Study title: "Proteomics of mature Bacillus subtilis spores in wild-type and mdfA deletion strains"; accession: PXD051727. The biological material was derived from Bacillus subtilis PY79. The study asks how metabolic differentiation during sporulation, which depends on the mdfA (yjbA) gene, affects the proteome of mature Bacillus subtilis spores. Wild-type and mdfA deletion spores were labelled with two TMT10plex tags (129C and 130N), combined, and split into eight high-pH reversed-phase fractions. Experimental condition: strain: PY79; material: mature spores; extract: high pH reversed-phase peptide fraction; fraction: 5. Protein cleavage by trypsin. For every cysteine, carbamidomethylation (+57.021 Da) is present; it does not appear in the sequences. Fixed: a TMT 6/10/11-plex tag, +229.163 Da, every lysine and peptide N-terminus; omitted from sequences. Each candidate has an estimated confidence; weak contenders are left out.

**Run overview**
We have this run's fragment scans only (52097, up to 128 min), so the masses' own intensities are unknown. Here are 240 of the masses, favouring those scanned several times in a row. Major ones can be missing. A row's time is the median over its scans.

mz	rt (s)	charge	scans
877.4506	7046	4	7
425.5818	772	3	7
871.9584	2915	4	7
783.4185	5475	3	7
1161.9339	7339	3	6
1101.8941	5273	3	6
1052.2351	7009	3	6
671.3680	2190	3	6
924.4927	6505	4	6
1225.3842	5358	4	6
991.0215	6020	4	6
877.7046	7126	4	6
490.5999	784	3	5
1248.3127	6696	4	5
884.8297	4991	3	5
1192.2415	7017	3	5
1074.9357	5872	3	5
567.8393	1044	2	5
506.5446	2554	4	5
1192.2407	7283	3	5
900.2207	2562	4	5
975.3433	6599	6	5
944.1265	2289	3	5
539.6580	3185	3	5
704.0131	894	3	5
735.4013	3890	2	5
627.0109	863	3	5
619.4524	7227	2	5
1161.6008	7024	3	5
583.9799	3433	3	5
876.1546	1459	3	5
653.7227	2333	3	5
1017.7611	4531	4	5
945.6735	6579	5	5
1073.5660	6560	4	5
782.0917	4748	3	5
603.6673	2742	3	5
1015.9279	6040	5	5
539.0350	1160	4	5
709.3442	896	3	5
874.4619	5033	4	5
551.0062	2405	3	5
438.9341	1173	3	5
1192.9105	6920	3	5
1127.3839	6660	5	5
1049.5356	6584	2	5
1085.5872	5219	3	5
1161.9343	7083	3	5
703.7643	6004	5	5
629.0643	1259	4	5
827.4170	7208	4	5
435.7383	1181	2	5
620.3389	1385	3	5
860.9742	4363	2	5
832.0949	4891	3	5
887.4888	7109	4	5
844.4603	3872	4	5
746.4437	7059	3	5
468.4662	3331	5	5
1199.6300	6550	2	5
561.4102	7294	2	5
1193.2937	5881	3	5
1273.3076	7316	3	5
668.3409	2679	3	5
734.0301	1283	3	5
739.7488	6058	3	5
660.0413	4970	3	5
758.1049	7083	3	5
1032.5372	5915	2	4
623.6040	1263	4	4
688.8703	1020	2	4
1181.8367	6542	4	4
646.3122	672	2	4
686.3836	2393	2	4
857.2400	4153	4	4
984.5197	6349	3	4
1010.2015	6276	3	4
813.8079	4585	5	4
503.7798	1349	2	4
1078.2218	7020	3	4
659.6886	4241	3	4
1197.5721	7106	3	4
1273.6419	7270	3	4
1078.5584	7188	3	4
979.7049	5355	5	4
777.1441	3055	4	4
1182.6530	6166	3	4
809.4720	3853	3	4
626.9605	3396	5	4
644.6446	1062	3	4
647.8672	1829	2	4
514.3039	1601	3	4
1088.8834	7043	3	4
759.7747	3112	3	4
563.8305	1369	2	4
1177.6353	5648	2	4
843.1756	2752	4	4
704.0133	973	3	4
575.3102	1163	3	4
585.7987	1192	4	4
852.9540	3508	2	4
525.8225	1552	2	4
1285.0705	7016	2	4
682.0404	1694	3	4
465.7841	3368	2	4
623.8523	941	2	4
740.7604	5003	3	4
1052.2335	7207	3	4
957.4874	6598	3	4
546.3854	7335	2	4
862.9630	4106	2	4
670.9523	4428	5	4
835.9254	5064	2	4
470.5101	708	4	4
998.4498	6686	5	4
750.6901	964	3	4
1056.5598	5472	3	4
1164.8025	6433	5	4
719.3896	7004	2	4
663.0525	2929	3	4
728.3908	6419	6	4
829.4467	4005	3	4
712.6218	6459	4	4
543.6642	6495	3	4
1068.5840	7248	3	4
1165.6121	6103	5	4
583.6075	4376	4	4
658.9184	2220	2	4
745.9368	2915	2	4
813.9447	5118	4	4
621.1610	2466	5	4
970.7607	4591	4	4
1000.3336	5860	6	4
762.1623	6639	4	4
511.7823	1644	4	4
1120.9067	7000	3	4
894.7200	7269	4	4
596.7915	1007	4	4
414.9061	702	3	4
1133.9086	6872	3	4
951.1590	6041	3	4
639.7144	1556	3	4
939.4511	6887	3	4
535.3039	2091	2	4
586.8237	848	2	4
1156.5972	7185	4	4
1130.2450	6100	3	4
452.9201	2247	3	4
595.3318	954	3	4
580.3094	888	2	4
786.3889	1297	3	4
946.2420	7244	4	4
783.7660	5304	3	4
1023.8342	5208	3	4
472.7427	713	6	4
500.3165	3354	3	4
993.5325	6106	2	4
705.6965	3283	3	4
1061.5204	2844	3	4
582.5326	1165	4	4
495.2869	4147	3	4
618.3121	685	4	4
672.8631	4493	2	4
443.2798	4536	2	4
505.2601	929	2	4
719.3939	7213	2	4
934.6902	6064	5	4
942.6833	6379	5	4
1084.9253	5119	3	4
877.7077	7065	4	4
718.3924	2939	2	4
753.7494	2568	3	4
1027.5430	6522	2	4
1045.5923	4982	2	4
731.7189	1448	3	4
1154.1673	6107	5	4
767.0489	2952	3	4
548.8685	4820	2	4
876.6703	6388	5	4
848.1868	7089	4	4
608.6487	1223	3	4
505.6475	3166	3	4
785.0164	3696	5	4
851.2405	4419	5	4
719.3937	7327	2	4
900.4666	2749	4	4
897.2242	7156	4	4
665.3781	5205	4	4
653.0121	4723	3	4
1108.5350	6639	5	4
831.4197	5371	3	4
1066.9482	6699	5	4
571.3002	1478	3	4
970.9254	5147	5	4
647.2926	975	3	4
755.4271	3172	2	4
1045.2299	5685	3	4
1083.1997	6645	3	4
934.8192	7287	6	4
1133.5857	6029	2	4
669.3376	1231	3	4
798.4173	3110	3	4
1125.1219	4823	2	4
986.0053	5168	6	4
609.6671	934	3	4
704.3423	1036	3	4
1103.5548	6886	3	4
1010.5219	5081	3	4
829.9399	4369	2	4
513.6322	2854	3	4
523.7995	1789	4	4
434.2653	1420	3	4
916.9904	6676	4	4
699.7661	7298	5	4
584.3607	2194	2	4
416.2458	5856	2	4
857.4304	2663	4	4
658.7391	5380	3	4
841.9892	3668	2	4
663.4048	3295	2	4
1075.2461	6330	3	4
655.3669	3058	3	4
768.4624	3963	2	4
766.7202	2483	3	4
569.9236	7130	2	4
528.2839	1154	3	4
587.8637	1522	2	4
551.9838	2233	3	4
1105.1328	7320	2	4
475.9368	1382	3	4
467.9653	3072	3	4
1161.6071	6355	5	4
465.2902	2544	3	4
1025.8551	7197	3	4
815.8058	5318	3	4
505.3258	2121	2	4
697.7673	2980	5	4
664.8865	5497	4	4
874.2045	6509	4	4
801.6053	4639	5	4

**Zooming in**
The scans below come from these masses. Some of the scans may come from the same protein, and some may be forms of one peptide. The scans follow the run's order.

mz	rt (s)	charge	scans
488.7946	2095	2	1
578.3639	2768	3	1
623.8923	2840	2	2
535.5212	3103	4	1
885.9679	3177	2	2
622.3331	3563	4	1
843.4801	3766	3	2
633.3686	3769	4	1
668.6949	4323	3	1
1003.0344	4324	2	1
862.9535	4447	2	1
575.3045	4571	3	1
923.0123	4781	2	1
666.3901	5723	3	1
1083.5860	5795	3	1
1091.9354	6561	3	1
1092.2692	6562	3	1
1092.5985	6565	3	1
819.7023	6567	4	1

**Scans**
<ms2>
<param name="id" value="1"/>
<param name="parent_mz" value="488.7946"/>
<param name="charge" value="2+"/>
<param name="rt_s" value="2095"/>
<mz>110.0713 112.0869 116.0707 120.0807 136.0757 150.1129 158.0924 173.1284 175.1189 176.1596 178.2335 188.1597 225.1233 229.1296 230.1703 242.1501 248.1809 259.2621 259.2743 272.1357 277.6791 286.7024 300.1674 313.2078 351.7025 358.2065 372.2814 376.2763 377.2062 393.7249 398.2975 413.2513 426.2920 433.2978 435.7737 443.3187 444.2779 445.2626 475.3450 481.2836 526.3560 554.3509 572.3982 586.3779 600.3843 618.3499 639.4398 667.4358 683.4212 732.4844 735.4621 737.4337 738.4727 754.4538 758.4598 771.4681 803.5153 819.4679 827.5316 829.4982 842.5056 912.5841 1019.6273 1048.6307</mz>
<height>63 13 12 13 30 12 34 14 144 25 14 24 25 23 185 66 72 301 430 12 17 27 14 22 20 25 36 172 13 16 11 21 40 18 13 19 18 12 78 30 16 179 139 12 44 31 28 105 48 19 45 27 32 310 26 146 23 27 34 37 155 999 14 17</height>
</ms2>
Likeliest peptide: M(ox)AGIAIR
Assignment confidence: long shot, 30%
Next best: n/a
Fragment matches: 230.1703 cleaved tag, 554.3509 b4-64, 175.1189 y1, 600.3843 y6, 158.0924 y1-17, 738.4727 b6-64, 618.3499 b4, 112.0869 immonium R-17, 377.2062 b1

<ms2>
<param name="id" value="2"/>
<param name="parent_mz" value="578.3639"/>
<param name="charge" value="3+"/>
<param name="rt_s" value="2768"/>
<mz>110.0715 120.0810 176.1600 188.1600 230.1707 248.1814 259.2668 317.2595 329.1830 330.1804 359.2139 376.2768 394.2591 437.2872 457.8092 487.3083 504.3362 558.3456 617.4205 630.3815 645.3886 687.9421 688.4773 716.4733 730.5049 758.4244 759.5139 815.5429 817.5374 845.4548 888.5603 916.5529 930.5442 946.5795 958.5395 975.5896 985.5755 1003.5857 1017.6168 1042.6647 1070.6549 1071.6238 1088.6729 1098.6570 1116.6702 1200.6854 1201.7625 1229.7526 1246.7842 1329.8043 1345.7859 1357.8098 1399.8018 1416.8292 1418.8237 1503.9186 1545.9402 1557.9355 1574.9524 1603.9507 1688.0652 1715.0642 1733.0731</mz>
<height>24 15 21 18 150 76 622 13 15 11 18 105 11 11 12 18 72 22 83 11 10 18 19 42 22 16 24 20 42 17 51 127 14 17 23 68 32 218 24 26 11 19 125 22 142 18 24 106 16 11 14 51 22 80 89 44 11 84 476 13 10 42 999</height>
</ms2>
Likeliest peptide: EKAESILQK
Assignment confidence: near certain, 99%
Next best: n/a
Fragment matches: 1733.0731 parent, 1003.5857 b5, 230.1707 cleaved tag, 1116.6702 b6, 916.5529 b4, 1088.6729 a6, 1229.7526 b7, 376.2768 y1, 617.4205 y3, 504.3362 y2, 975.5896 a5, 888.5603 a4, 1357.8098 b8, 716.4733 b2, 817.5374 y5, 985.5755 b5-18, 1017.6168 y7, 759.5139 a3, 1201.7625 a7, 730.5049 y4, 1098.6570 b6-18, 558.3456 internal-KAE, 688.4773 a2, 359.2139 b1, 487.3083 y2-17, 687.9421 y8^2, 946.5795 y6, 394.2591 b3^2

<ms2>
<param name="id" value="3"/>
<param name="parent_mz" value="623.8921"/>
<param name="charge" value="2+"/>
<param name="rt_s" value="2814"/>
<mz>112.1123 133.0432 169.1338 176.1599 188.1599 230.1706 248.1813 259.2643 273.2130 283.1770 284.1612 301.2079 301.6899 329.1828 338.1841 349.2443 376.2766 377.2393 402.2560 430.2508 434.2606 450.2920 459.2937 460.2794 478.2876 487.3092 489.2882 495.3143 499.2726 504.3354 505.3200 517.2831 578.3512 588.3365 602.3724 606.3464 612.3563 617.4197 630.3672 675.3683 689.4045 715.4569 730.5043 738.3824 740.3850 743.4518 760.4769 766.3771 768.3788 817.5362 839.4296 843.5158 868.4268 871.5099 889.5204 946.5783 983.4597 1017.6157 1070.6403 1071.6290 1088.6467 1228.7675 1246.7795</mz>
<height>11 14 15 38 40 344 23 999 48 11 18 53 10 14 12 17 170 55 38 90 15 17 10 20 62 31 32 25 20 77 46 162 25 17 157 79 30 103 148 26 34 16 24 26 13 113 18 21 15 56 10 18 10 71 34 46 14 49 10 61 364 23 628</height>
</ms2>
Against scan 2, this peptide measures about 486.30 Da lighter. Recurring here: that scan's y1, y2, y3, y4, y5 and y6. Shifted by that mass: that scan's b4 to 430.2508 (b2 here), b5 to 517.2831 (b3 here), b6 to 630.3672 (b4 here), b7 to 743.4518 (b5 here), b8 to 871.5099 (b6 here).
Likeliest peptide: AESILQK
Assignment confidence: near certain, 99%
Next best: n/a
Fragment matches: 1246.7795 parent, 230.1706 cleaved tag, 376.2766 y1, 517.2831 b3, 602.3724 a4, 630.3672 b4, 743.4518 b5, 617.4197 y3, 430.2508 b2, 504.3354 y2, 871.5099 b6, 817.5362 y5, 301.2079 b1, 273.2130 a1, 946.5783 y6, 402.2560 a2, 489.2882 a3, 487.3092 y2-17, 612.3563 b4-18, 730.5043 y4, 499.2726 b3-18, 843.5158 a6, 715.4569 a5

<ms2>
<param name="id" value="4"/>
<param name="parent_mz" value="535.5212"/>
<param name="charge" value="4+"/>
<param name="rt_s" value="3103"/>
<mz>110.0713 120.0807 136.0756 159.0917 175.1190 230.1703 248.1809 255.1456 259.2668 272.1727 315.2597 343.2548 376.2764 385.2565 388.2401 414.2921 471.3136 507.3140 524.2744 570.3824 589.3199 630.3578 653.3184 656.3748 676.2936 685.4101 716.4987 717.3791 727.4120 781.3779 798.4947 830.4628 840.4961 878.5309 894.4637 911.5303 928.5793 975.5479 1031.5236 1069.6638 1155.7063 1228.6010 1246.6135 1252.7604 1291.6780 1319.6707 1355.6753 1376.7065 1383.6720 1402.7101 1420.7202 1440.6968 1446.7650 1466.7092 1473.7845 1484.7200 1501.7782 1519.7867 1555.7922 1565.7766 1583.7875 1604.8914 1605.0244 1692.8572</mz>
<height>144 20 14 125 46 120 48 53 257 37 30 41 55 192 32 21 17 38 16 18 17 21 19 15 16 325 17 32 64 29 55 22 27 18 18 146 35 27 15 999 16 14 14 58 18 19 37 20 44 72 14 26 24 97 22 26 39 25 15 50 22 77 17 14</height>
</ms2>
Likeliest peptide: M(ox)FEQIHGGTHTVHWLT
Assignment confidence: near certain, 99%
Next best: n/a
Fragment matches: 110.0713 immonium H, 159.0917 immonium W, 230.1703 cleaved tag, 1466.7092 b11-18, 1565.7766 b12-18, 1383.6720 b10, 1355.6753 a10, 717.3791 b4-64, 781.3779 b4, 1484.7200 b11, 1519.7867 b12-64, 1583.7875 b12, 830.4628 b5-64, 120.0807 immonium F, 1319.6707 b10-64, 653.3184 b3, 894.4637 b5, 589.3199 b3-64, 524.2744 b2, 1031.5236 b6, 1555.7922 a12, 1246.6135 b9, 1420.7202 b11-64, 1228.6010 b9-18
Probable co-eluting peptide: IAGVDIPR (2+), giving 175.1190 y1, 272.1727 y2, 385.2565 y3, 414.2921 b2, 471.3136 b3, 570.3824 b4, 656.3748 y6, 685.4101 b5, 727.4120 y7, 798.4947 b6

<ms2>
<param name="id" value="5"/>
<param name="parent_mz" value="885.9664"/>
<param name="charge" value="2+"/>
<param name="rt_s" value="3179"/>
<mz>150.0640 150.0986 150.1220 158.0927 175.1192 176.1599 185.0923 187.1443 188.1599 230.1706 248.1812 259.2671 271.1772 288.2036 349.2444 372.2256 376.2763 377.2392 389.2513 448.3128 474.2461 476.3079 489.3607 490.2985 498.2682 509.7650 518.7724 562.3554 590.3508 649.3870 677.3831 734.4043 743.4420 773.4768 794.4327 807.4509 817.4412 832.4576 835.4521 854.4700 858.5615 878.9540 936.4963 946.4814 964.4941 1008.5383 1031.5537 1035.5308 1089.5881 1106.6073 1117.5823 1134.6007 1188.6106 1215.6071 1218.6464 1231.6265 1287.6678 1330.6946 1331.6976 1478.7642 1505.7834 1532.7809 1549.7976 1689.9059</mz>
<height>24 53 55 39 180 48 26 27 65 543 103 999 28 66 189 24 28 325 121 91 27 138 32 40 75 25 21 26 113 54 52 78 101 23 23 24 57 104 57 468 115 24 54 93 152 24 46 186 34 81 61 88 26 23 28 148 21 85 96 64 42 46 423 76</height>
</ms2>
Likeliest peptide: FVNSGTEAVM(ox)TTIR
Assignment confidence: near certain, 99%
Next best: n/a
Fragment matches: 230.1706 cleaved tag, 377.2392 b1, 349.2444 a1, 1035.5308 b8, 175.1192 y1, 964.4941 b7, 1231.6265 y12-64, 476.3079 b2, 389.2513 y3, 590.3508 b3, 743.4420 y7-64, 1331.6976 y13-64+i, 946.4814 b7-18, 448.3128 a2, 1134.6007 b9, 1330.6946 y13-64, 1106.6073 a9, 734.4043 b5, 288.2036 y2, 1117.5823 b9-17, 835.4521 b6, 817.4412 b6-18, 649.3870 a4, 936.4963 a7, 677.3831 b4, 490.2985 y4, 158.0927 y1-17, 271.1772 y2-17, 562.3554 a3, 372.2256 y3-17

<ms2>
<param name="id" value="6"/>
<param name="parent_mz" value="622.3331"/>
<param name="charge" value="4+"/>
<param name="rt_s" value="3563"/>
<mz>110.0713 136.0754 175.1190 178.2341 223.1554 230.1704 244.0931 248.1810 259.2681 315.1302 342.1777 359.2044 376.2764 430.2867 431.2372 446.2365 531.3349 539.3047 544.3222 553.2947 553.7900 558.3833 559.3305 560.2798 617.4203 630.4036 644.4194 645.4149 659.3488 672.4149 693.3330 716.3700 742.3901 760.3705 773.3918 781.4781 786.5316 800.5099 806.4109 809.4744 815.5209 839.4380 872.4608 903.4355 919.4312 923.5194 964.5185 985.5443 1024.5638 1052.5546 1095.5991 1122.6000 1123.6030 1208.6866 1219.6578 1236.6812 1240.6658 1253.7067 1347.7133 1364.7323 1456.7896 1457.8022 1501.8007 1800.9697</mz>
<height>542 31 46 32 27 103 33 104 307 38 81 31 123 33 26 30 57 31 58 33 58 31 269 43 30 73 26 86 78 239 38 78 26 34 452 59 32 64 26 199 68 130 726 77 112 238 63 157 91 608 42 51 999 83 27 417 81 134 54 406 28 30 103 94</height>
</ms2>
Likeliest peptide: SIELHNEALQHIVGGVNSPSR
Assignment confidence: very likely, 90%
Next best: n/a
Fragment matches: 1123.6030 b8, 872.4608 y9, 1052.5546 b7, 110.0713 immonium H, 773.3918 y8, 1236.6812 b9, 1364.7323 b10, 559.3305 b3, 672.4149 b4, 923.5194 b6, 809.4744 b5, 985.5443 y10, 839.4380 y16^2, 1501.8007 b11, 230.1704 cleaved tag, 1024.5638 a7, 1208.6866 a9, 342.1777 y3-17, 716.3700 y7, 659.3488 y6, 964.5185 y18^2, 781.4781 a5, 553.7900 b8-17^2, 531.3349 a3, 1347.7133 b10-17, 1122.6000 y11, 175.1190 y1, 560.2798 y5, 1095.5991 a8, 315.1302 internal-NEA, 244.0931 internal-NE, 430.2867 b2, 553.2947 b8-18^2, 359.2044 y3, 446.2365 y4, 1219.6578 b9-17, 644.4194 a4

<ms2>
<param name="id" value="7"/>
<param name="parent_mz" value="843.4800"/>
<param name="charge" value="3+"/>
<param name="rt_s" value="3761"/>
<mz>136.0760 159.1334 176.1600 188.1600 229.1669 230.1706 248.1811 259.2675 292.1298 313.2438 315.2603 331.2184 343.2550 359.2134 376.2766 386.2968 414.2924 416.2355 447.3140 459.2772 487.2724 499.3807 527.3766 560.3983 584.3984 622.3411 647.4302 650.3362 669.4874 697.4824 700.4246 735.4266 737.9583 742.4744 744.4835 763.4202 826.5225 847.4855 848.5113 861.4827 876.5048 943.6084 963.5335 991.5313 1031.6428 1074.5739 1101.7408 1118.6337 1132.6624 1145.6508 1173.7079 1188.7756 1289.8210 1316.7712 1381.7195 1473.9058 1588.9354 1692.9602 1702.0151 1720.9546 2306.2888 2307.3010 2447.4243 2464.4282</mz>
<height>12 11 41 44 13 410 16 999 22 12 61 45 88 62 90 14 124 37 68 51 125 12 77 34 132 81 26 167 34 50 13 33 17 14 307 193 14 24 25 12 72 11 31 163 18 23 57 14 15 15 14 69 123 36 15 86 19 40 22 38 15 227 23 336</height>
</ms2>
Likeliest peptide: EGAYLIDM(ox)TTSKPSLAK
Assignment confidence: near certain, 99%
Next best: n/a
Fragment matches: 230.1706 cleaved tag, 744.4835 y5, 763.4202 b5, 650.3362 b4, 991.5313 b7, 487.2724 b3, 1289.8210 y8, 376.2766 y1, 1473.9058 y10-64, 622.3411 a4, 876.5048 b6, 1188.7756 y7, 447.3140 y2, 359.2134 b1, 1101.7408 y6, 459.2772 a3, 331.2184 a1, 1720.9546 b12-64, 416.2355 b2, 560.3983 y3, 735.4266 a5, 963.5335 a7, 647.4302 y4, 848.5113 a6, 1074.5739 b8-64, 292.1298 internal-GAY, 1702.0151 y12-64, 1588.9354 y11-64, 136.0760 immonium Y

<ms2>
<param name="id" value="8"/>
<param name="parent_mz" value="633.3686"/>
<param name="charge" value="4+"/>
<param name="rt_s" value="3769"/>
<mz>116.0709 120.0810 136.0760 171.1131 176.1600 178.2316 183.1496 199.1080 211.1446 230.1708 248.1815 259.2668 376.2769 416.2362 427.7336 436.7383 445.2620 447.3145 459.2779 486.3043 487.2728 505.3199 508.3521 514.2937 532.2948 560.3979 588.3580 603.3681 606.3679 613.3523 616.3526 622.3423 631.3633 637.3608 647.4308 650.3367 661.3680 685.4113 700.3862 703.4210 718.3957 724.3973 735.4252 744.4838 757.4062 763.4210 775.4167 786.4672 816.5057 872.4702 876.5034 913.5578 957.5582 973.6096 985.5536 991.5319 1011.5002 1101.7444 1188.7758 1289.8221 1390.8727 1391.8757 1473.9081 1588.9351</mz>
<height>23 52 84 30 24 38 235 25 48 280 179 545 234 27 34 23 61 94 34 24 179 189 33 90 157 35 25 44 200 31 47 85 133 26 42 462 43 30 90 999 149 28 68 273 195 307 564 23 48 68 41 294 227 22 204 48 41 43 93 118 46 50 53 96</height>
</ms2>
Likeliest peptide: EGAYLIDM(ox)TTSKPSLAK as its M+2 isotope
Assignment confidence: very likely, 90%
Next best: n/a
Fragment matches: 650.3367 b4, 763.4210 b5, 230.1708 cleaved tag, 744.4838 y5, 376.2769 y1, 487.2728 b3, 1289.8221 y8, 1588.9351 y11-64, 447.3145 y2, 1188.7758 y7, 622.3423 a4, 136.0760 immonium Y, 735.4252 a5, 1473.9081 y10-64, 1391.8757 y9+i, 991.5319 b7, 1390.8727 y9, 1101.7444 y6, 647.4308 y4, 876.5034 b6, 560.3979 y3, 459.2779 a3, 416.2362 b2

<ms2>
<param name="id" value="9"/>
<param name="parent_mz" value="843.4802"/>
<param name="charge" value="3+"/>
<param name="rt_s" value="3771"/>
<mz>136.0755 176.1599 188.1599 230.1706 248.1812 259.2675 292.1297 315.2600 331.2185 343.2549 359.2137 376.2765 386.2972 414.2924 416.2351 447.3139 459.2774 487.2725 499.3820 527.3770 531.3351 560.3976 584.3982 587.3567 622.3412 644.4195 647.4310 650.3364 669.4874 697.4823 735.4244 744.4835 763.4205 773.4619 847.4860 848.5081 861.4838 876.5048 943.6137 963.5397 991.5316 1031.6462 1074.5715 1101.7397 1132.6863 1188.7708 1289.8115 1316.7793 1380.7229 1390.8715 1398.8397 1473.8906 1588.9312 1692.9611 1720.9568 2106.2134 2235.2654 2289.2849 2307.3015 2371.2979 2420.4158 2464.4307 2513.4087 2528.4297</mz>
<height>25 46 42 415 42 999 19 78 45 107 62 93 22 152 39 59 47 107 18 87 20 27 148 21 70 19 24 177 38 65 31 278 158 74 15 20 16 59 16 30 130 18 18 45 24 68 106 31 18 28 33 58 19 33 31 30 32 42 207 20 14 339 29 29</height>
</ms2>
The same precursor as scan 7 and at about the same time. Shared peaks include scan 7's y1, y2, y3, y4, y5, y6, y7 and y8.
Likeliest peptide: EGAYLIDM(ox)TTSKPSLAK
Assignment confidence: near certain, 99%
Next best: n/a
Fragment matches: 230.1706 cleaved tag, 744.4835 y5, 650.3364 b4, 763.4205 b5, 991.5316 b7, 487.2725 b3, 1289.8115 y8, 376.2765 y1, 622.3412 a4, 1188.7708 y7, 359.2137 b1, 447.3139 y2, 876.5048 b6, 459.2774 a3, 1101.7397 y6, 331.2185 a1, 416.2351 b2, 1720.9568 b12-64, 735.4244 a5, 2106.2134 y16-64, 963.5397 a7, 2528.4297 parent, 1390.8715 y9, 560.3976 y3, 136.0755 immonium Y, 647.4310 y4, 848.5081 a6, 292.1297 internal-GAY, 1588.9312 y11-64, 1074.5715 b8-64

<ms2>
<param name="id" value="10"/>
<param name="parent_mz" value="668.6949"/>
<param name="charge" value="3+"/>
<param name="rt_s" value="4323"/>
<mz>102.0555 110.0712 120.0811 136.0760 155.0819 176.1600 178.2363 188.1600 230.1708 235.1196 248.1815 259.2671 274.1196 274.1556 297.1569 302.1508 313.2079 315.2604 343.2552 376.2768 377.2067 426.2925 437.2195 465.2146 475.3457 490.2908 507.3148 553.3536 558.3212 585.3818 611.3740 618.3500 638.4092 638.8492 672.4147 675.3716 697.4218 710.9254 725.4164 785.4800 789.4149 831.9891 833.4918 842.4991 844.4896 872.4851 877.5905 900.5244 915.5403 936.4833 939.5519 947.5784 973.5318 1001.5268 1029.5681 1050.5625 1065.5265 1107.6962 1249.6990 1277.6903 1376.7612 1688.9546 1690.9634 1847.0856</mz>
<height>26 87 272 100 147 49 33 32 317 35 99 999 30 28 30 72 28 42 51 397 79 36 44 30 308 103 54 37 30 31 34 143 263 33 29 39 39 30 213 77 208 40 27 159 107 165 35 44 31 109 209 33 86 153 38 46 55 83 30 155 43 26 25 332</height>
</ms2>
Likeliest peptide: M(ox)LQGNFEPGFYVK
Assignment confidence: near certain, 99%
Next best: n/a
Fragment matches: 376.2768 y1, 230.1708 cleaved tag, 475.3457 y2, 120.0811 immonium F, 638.4092 y3, 725.4164 b5-64, 939.5519 y6, 789.4149 b5, 872.4851 b6-64, 842.4991 y5, 1001.5268 b7-64, 618.3500 b3, 936.4833 b6, 490.2908 b2, 136.0760 immonium Y, 377.2067 b1, 785.4800 y4, 302.1508 internal-PGF, 1065.5265 b7, 675.3716 b4, 426.2925 b2-64, 611.3740 b4-64, 465.2146 internal-PGFY, 102.0555 immonium E

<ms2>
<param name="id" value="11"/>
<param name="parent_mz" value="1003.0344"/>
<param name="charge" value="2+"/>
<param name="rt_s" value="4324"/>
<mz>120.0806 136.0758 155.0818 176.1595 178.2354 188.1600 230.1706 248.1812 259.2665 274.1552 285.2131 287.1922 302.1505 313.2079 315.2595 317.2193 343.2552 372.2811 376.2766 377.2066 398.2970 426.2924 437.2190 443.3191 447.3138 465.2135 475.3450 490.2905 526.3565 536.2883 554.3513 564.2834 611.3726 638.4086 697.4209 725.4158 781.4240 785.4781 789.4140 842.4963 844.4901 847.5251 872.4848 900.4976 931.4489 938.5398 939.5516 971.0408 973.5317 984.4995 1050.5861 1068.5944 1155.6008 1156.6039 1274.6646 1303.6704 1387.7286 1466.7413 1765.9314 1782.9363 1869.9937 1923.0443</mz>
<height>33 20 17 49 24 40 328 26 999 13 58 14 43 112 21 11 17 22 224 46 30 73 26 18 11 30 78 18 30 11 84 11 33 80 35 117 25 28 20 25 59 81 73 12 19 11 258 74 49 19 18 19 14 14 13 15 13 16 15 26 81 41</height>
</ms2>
Likeliest peptide: M(ox)LQGNFEPGFYVK as its M+1 isotope
Assignment confidence: very likely, 85%
Next best: n/a
Fragment matches: 230.1706 cleaved tag, 939.5516 y6, 376.2766 y1, 725.4158 b5-64, 554.3513 b3-64, 638.4086 y3, 475.3450 y2, 426.2924 b2-64, 872.4848 b6-64, 377.2066 b1, 302.1505 internal-PGF, 611.3726 b4-64, 120.0806 immonium F, 465.2135 internal-PGFY, 785.4781 y4, 842.4963 y5, 789.4140 b5, 136.0758 immonium Y, 1068.5944 y7, 1050.5861 y7-18, 490.2905 b2, 1156.6039 b9-64+i, 1155.6008 b9-64, 564.2834 internal-PGFYV

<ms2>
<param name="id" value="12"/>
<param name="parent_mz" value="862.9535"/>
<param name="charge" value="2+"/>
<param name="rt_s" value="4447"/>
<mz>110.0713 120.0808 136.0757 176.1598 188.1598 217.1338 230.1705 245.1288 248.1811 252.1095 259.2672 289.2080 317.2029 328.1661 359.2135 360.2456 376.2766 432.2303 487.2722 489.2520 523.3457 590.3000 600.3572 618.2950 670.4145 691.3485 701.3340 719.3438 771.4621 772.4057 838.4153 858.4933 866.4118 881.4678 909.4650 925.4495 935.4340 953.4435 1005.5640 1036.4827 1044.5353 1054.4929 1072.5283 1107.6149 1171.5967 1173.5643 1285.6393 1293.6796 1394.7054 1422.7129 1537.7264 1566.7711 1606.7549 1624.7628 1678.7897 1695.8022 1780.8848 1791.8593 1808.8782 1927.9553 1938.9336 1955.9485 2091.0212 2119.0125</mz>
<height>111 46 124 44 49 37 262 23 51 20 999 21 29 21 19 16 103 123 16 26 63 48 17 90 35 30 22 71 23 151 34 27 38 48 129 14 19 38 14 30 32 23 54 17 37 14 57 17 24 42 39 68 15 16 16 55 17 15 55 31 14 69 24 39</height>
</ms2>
Likeliest peptide: SDGETFSTFFK as its M+1 isotope
Assignment confidence: near certain, 99%
Next best: n/a
Fragment matches: 230.1705 cleaved tag, 432.2303 b2, 376.2766 y1, 618.2950 b4, 719.3438 b5, 523.3457 y2, 590.3000 a4, 120.0808 immonium F, 953.4435 b7, 866.4118 b6, 670.4145 y3, 838.4153 a6, 691.3485 a5, 1036.4827 b8-18, 317.2029 b1, 858.4933 y5, 489.2520 b3, 1054.4929 b8, 771.4621 y4, 701.3340 b5-18, 289.2080 a1, 935.4340 b7-18, 925.4495 a7, 1005.5640 y6

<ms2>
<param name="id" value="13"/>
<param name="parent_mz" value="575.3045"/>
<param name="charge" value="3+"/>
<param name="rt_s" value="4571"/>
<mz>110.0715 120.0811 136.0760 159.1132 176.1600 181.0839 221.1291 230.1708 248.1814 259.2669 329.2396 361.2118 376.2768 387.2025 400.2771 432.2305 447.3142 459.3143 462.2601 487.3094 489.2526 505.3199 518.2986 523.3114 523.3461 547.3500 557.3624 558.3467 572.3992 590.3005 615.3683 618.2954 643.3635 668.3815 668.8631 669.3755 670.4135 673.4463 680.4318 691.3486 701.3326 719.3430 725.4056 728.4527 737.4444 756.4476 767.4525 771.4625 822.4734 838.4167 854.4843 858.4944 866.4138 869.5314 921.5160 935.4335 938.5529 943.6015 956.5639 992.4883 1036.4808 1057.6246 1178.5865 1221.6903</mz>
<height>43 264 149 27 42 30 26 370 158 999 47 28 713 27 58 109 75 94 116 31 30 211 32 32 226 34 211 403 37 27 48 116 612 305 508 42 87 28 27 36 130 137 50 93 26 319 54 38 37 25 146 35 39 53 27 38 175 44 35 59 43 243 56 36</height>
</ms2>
Likeliest peptide: SDGETFSTFFK
Assignment confidence: near certain, 99%
Next best: n/a
Fragment matches: 376.2768 y1, 230.1708 cleaved tag, 120.0811 immonium F, 523.3461 y2, 719.3430 b5, 701.3326 b5-18, 618.2954 b4, 432.2305 b2, 670.4135 y3, 1036.4808 b8-18, 866.4138 b6, 771.4625 y4, 935.4335 b7-18, 691.3486 a5, 858.4944 y5, 489.2526 b3, 590.3005 a4, 838.4167 a6

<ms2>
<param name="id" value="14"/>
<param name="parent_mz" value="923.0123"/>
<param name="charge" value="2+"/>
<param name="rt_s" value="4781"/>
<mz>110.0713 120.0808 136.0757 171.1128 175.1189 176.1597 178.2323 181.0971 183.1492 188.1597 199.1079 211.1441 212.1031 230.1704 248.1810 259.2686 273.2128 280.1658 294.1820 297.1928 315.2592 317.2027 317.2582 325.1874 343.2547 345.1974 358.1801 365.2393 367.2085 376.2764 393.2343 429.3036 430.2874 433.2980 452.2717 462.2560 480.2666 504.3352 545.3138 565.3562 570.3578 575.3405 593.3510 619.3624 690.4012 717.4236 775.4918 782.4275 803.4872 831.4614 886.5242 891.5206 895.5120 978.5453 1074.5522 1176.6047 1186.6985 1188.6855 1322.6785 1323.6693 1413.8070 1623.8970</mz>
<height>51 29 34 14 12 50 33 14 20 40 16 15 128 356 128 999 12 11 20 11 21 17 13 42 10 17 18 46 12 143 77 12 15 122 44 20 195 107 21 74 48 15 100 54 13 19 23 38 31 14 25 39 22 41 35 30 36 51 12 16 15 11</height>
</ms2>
Likeliest peptide: YSLPIM(ox)IYDAGK
Assignment confidence: near certain, 99%
Next best: n/a
Fragment matches: 230.1704 cleaved tag, 480.2666 b2, 376.2764 y1, 433.2980 y2, 504.3352 y3, 593.3510 b3, 393.2343 b1, 565.3562 a3, 619.3624 y4, 1188.6855 y9-64, 365.2393 a1, 452.2717 a2, 978.5453 y7-64, 782.4275 y5, 136.0757 immonium Y, 803.4872 b5, 886.5242 b6-64, 775.4918 a5, 895.5120 y6, 462.2560 b2-18, 358.1801 internal-PIM(ox), 575.3405 b3-18, 690.4012 b4

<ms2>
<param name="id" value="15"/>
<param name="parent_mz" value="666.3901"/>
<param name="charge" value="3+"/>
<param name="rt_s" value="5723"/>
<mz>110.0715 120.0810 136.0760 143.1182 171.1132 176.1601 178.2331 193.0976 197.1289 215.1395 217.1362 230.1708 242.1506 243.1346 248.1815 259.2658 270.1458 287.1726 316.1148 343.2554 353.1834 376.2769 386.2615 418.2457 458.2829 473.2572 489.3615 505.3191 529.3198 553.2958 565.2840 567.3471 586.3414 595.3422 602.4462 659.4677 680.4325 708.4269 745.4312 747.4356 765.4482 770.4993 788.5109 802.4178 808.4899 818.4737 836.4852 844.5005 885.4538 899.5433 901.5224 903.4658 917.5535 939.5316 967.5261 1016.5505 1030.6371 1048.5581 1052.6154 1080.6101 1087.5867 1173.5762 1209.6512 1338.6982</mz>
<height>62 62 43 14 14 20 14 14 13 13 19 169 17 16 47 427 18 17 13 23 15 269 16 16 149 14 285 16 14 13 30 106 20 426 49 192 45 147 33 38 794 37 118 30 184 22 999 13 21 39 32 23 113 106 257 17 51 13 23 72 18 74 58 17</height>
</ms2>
Likeliest peptide: LDHLGAMLEEGILK
Assignment confidence: near certain, 99%
Next best: n/a
Fragment matches: 836.4852 b6, 765.4482 b5, 595.3422 b3, 489.3615 y2, 376.2769 y1, 967.5261 b7, 659.4677 y4, 808.4899 a6, 230.1708 cleaved tag, 458.2829 b2, 708.4269 b4, 788.5109 y5, 917.5535 y6, 567.3471 a3, 939.5316 a7, 1080.6101 b8, 110.0715 immonium H, 1209.6512 b9, 1030.6371 y7, 602.4462 y3, 680.4325 a4, 899.5433 y6-18, 747.4356 b5-18, 770.4993 y5-18, 1052.6154 a8, 343.2554 b1, 818.4737 b6-18, 1338.6982 b10, 242.1506 internal-LGA, 243.1346 internal-LE, 171.1132 internal-LG, 143.1182 internal-LG-28, 215.1395 internal-LE-28, 316.1148 internal-EEG

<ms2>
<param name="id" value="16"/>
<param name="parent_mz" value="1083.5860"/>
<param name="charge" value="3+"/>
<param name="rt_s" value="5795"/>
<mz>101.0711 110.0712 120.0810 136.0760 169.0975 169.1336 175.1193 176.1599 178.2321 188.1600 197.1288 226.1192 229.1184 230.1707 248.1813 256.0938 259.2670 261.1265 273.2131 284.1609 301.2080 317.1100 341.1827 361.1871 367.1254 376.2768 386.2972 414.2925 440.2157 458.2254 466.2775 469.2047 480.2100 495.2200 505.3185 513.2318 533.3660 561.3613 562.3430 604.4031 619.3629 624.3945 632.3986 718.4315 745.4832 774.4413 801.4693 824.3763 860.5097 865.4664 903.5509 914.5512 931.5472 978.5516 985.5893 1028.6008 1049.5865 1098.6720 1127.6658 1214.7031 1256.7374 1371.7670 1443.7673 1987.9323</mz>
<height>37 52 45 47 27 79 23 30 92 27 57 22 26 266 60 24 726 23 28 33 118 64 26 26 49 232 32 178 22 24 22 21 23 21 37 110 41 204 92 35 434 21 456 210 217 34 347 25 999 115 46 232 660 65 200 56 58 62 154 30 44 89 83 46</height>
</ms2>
Likeliest peptide: ALFALDAPVSGGDIGAQN(deam)GTLAIM(ox)VGGEK as its M+1 isotope
Assignment confidence: toss-up, 50%
Next best: ALFALDAPVSGGDIGAQNGTLAIM(ox)VGGEK as its M+2 isotope - toss-up, 40%
A deamidated peptide is hard to tell from a heavier isotope of the unmodified one.
Fragment matches (top candidate): 860.5097 b6, 931.5472 b7, 632.3986 b4, 619.3629 y4, 801.4693 y6-64, 230.1707 cleaved tag, 914.5512 y7-64, 376.2768 y1, 745.4832 b5, 718.4315 y5, 561.3613 b3, 985.5893 y8-64, 414.2925 b2, 1127.6658 b9, 301.2080 b1, 865.4664 y6, 513.2318 internal-PVSGGD, 562.3430 y3, 1371.7670 y12-64, 1443.7673 b13, 169.1336 internal-PV-28, 978.5516 y7, 317.1100 internal-SGGD, 1098.6720 y9-64, 1049.5865 y8, 197.1288 internal-PV, 1028.6008 b8, 903.5509 a7, 120.0810 immonium F, 1256.7374 y11-64, 533.3660 a3, 505.3185 y2, 101.0711 immonium Q, 604.4031 a4, 284.1609 internal-PVS, 386.2972 a2, 1214.7031 b10, 273.2131 a1, 169.0975 internal-AP, 341.1827 internal-PVSG, 229.1184 internal-LD, 261.1265 internal-IM(ox)

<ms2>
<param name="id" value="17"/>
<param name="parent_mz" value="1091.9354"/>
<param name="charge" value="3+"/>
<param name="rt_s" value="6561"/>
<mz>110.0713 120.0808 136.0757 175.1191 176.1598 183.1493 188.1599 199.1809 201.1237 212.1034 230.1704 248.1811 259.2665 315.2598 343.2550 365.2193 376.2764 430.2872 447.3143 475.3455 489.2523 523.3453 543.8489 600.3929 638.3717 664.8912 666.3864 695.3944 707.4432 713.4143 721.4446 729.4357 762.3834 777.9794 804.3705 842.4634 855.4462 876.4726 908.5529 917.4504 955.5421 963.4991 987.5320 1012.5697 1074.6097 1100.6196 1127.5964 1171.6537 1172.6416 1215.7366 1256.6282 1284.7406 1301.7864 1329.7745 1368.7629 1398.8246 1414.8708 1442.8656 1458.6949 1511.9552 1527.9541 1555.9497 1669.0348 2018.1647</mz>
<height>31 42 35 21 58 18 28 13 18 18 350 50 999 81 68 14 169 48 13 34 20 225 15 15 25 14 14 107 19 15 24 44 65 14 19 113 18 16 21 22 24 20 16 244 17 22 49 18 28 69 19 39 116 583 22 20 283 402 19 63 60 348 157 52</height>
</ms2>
Likeliest peptide: ISLGEKENILLFSDEN(deam)GIFGDFK
Assignment confidence: very likely, 90%
Next best: n/a
Fragment matches: 1329.7745 b8, 1442.8656 b9, 230.1704 cleaved tag, 1555.9497 b10, 1414.8708 a9, 1012.5697 y7, 523.3453 y2, 376.2764 y1, 1669.0348 b11, 1301.7864 a8, 842.4634 y5, 695.3944 y4, 315.2598 a1, 1215.7366 b7, 343.2550 b1, 1527.9541 a10, 2018.1647 b14, 1127.5964 y8, 430.2872 b2, 729.4357 b5, 120.0808 immonium F, 638.3717 y3, 955.5421 y6, 908.5529 b12^2, 1256.6282 y9, 1458.6949 y11, 201.1237 internal-SL, 543.8489 b6^2, 600.3929 b4

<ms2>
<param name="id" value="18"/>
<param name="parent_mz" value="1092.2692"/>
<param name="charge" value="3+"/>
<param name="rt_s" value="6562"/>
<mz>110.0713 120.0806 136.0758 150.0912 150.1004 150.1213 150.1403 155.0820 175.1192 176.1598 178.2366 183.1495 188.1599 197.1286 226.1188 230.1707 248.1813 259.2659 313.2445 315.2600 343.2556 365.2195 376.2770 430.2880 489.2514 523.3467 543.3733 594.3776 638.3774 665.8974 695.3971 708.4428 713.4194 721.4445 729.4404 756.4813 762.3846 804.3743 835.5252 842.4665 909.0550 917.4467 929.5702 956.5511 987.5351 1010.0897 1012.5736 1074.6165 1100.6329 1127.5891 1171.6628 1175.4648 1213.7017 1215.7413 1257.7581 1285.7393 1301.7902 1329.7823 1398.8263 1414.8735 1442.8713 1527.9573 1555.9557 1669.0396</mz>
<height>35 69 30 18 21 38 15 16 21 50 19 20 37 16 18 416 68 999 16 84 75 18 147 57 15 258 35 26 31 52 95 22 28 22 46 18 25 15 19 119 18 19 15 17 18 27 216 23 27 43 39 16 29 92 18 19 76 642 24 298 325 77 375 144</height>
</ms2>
Likeliest peptide: ISLGEKENILLFSDEN(deam)GIFGDFK as its M+1 isotope
Assignment confidence: very likely, 85%
Next best: n/a
Fragment matches: 1329.7823 b8, 230.1707 cleaved tag, 1555.9557 b10, 1442.8713 b9, 1414.8735 a9, 523.3467 y2, 1012.5736 y7, 376.2770 y1, 1669.0396 b11, 842.4665 y5, 695.3971 y4, 1215.7413 b7, 315.2600 a1, 1527.9573 a10, 1301.7902 a8, 343.2556 b1, 120.0806 immonium F, 430.2880 b2, 729.4404 b5, 543.3733 b3, 638.3774 y3, 713.4194 b9-17^2

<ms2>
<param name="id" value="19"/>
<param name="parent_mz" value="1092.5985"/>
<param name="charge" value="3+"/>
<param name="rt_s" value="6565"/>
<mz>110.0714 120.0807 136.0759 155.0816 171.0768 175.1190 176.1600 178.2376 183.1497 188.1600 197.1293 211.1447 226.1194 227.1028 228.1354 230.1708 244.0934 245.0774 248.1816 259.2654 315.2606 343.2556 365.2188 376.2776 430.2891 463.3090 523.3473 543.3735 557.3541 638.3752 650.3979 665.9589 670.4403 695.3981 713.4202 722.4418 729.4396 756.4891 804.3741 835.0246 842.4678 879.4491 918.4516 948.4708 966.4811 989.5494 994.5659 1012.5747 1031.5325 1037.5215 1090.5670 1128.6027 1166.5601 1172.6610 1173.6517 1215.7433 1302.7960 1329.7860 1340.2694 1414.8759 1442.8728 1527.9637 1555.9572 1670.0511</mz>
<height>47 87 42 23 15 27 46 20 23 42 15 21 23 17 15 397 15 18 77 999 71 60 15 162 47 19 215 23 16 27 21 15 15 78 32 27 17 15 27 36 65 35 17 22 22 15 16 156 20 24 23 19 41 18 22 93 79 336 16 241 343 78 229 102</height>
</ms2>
Likeliest peptide: ISLGEKENILLFSDEN(deam)GIFGDFK as its M+2 isotope
Assignment confidence: very likely, 90%
Next best: n/a
Fragment matches: 230.1708 cleaved tag, 1442.8728 b9, 1329.7860 b8, 1414.8759 a9, 1555.9572 b10, 523.3473 y2, 376.2776 y1, 1012.5747 y7, 1215.7433 b7, 120.0807 immonium F, 1527.9637 a10, 695.3981 y4, 315.2606 a1, 842.4678 y5, 343.2556 b1, 430.2891 b2, 835.0246 b11^2, 713.4202 b9-17^2, 638.3752 y3, 543.3735 b3, 245.0774 internal-DE, 729.4396 b5, 994.5659 y7-18, 228.1354 internal-NI, 244.0934 internal-EN

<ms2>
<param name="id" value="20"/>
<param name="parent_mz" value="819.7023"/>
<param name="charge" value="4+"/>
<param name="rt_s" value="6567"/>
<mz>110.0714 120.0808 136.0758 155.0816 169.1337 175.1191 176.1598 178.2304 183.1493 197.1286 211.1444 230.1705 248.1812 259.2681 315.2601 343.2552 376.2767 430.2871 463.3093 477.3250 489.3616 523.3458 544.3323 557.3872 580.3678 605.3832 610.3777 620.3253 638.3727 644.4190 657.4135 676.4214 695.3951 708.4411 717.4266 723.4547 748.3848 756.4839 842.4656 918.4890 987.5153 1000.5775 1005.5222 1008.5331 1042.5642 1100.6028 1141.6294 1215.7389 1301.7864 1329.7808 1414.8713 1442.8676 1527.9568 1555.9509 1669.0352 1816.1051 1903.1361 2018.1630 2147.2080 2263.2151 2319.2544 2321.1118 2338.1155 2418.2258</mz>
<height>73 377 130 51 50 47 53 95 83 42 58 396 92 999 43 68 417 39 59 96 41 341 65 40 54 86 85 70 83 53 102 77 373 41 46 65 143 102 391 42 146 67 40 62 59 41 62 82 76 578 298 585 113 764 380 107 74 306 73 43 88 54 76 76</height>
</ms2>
Likeliest peptide: ISLGEKENILLFSDEN(deam)GIFGDFK as its M+2 isotope
Assignment confidence: very likely, 85%
Next best: n/a
Fragment matches: 1555.9509 b10, 1442.8676 b9, 1329.7808 b8, 376.2767 y1, 230.1705 cleaved tag, 842.4656 y5, 1669.0352 b11, 120.0808 immonium F, 695.3951 y4, 523.3458 y2, 2018.1630 b14, 1414.8713 a9, 1527.9568 a10, 1816.1051 b12, 657.4135 internal-LGEK, 2319.2544 b17, 638.3727 y3, 1215.7389 b7, 1301.7864 a8, 1903.1361 b13, 2147.2080 b15, 343.2552 b1, 1000.5775 b14-18^2, 544.3323 internal-GEK, 315.2601 a1, 430.2871 b2

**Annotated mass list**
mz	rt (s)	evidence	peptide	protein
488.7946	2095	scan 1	M(ox)AGIAIR (only a guess)	-
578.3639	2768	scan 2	EKAESILQK	ykwC
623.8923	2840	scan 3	AESILQK	ykwC
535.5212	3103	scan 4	M(ox)FEQIHGGTHTVHWLT	yhzB
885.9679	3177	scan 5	FVNSGTEAVM(ox)TTIR	gsaB
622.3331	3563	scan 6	SIELHNEALQHIVGGVNSPSR	gsaB
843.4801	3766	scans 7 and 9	EGAYLIDM(ox)TTSKPSLAK	ykwC
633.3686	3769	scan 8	EGAYLIDM(ox)TTSKPSLAK as its M+2 isotope	ykwC
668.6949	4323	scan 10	M(ox)LQGNFEPGFYVK	ykwC
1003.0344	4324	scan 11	M(ox)LQGNFEPGFYVK as its M+1 isotope	ykwC
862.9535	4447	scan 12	SDGETFSTFFK as its M+1 isotope	gsaB
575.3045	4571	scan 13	SDGETFSTFFK	gsaB
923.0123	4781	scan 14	YSLPIM(ox)IYDAGK	yhzB
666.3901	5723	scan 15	LDHLGAMLEEGILK	gsaB
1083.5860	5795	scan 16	ALFALDAPVSGGDIGAQN(deam)GTLAIM(ox)VGGEK as its M+1 isotope (uncertain)	ykwC
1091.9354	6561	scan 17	ISLGEKENILLFSDEN(deam)GIFGDFK	yhzB
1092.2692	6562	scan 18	ISLGEKENILLFSDEN(deam)GIFGDFK as its M+1 isotope	yhzB
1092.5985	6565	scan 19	ISLGEKENILLFSDEN(deam)GIFGDFK as its M+2 isotope	yhzB
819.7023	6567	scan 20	ISLGEKENILLFSDEN(deam)GIFGDFK as its M+2 isotope	yhzB

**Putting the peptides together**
- Scans 2, 3, 7, 8, 9, 10, 11 and 16: 5 peptides of Uncharacterized oxidoreductase YkwC (ykwC, O34948). These scans cover residues 36-44, 88-104, 114-142 and 224-236 of its 288 residues.
- Scans 4, 14, 17, 18, 19 and 20: 3 peptides of Uncharacterized protein YhzB (yhzB, O31588). These scans cover residues 112-123, 130-152 and 192-207 of its 207 residues.
- Scans 5, 6, 12, 13 and 15: 4 peptides of Glutamate-1-semialdehyde 2,1-aminomutase 2 (gsaB, P71084). These scans cover residues 5-25, 113-126, 326-339 and 375-385 of its 429 residues.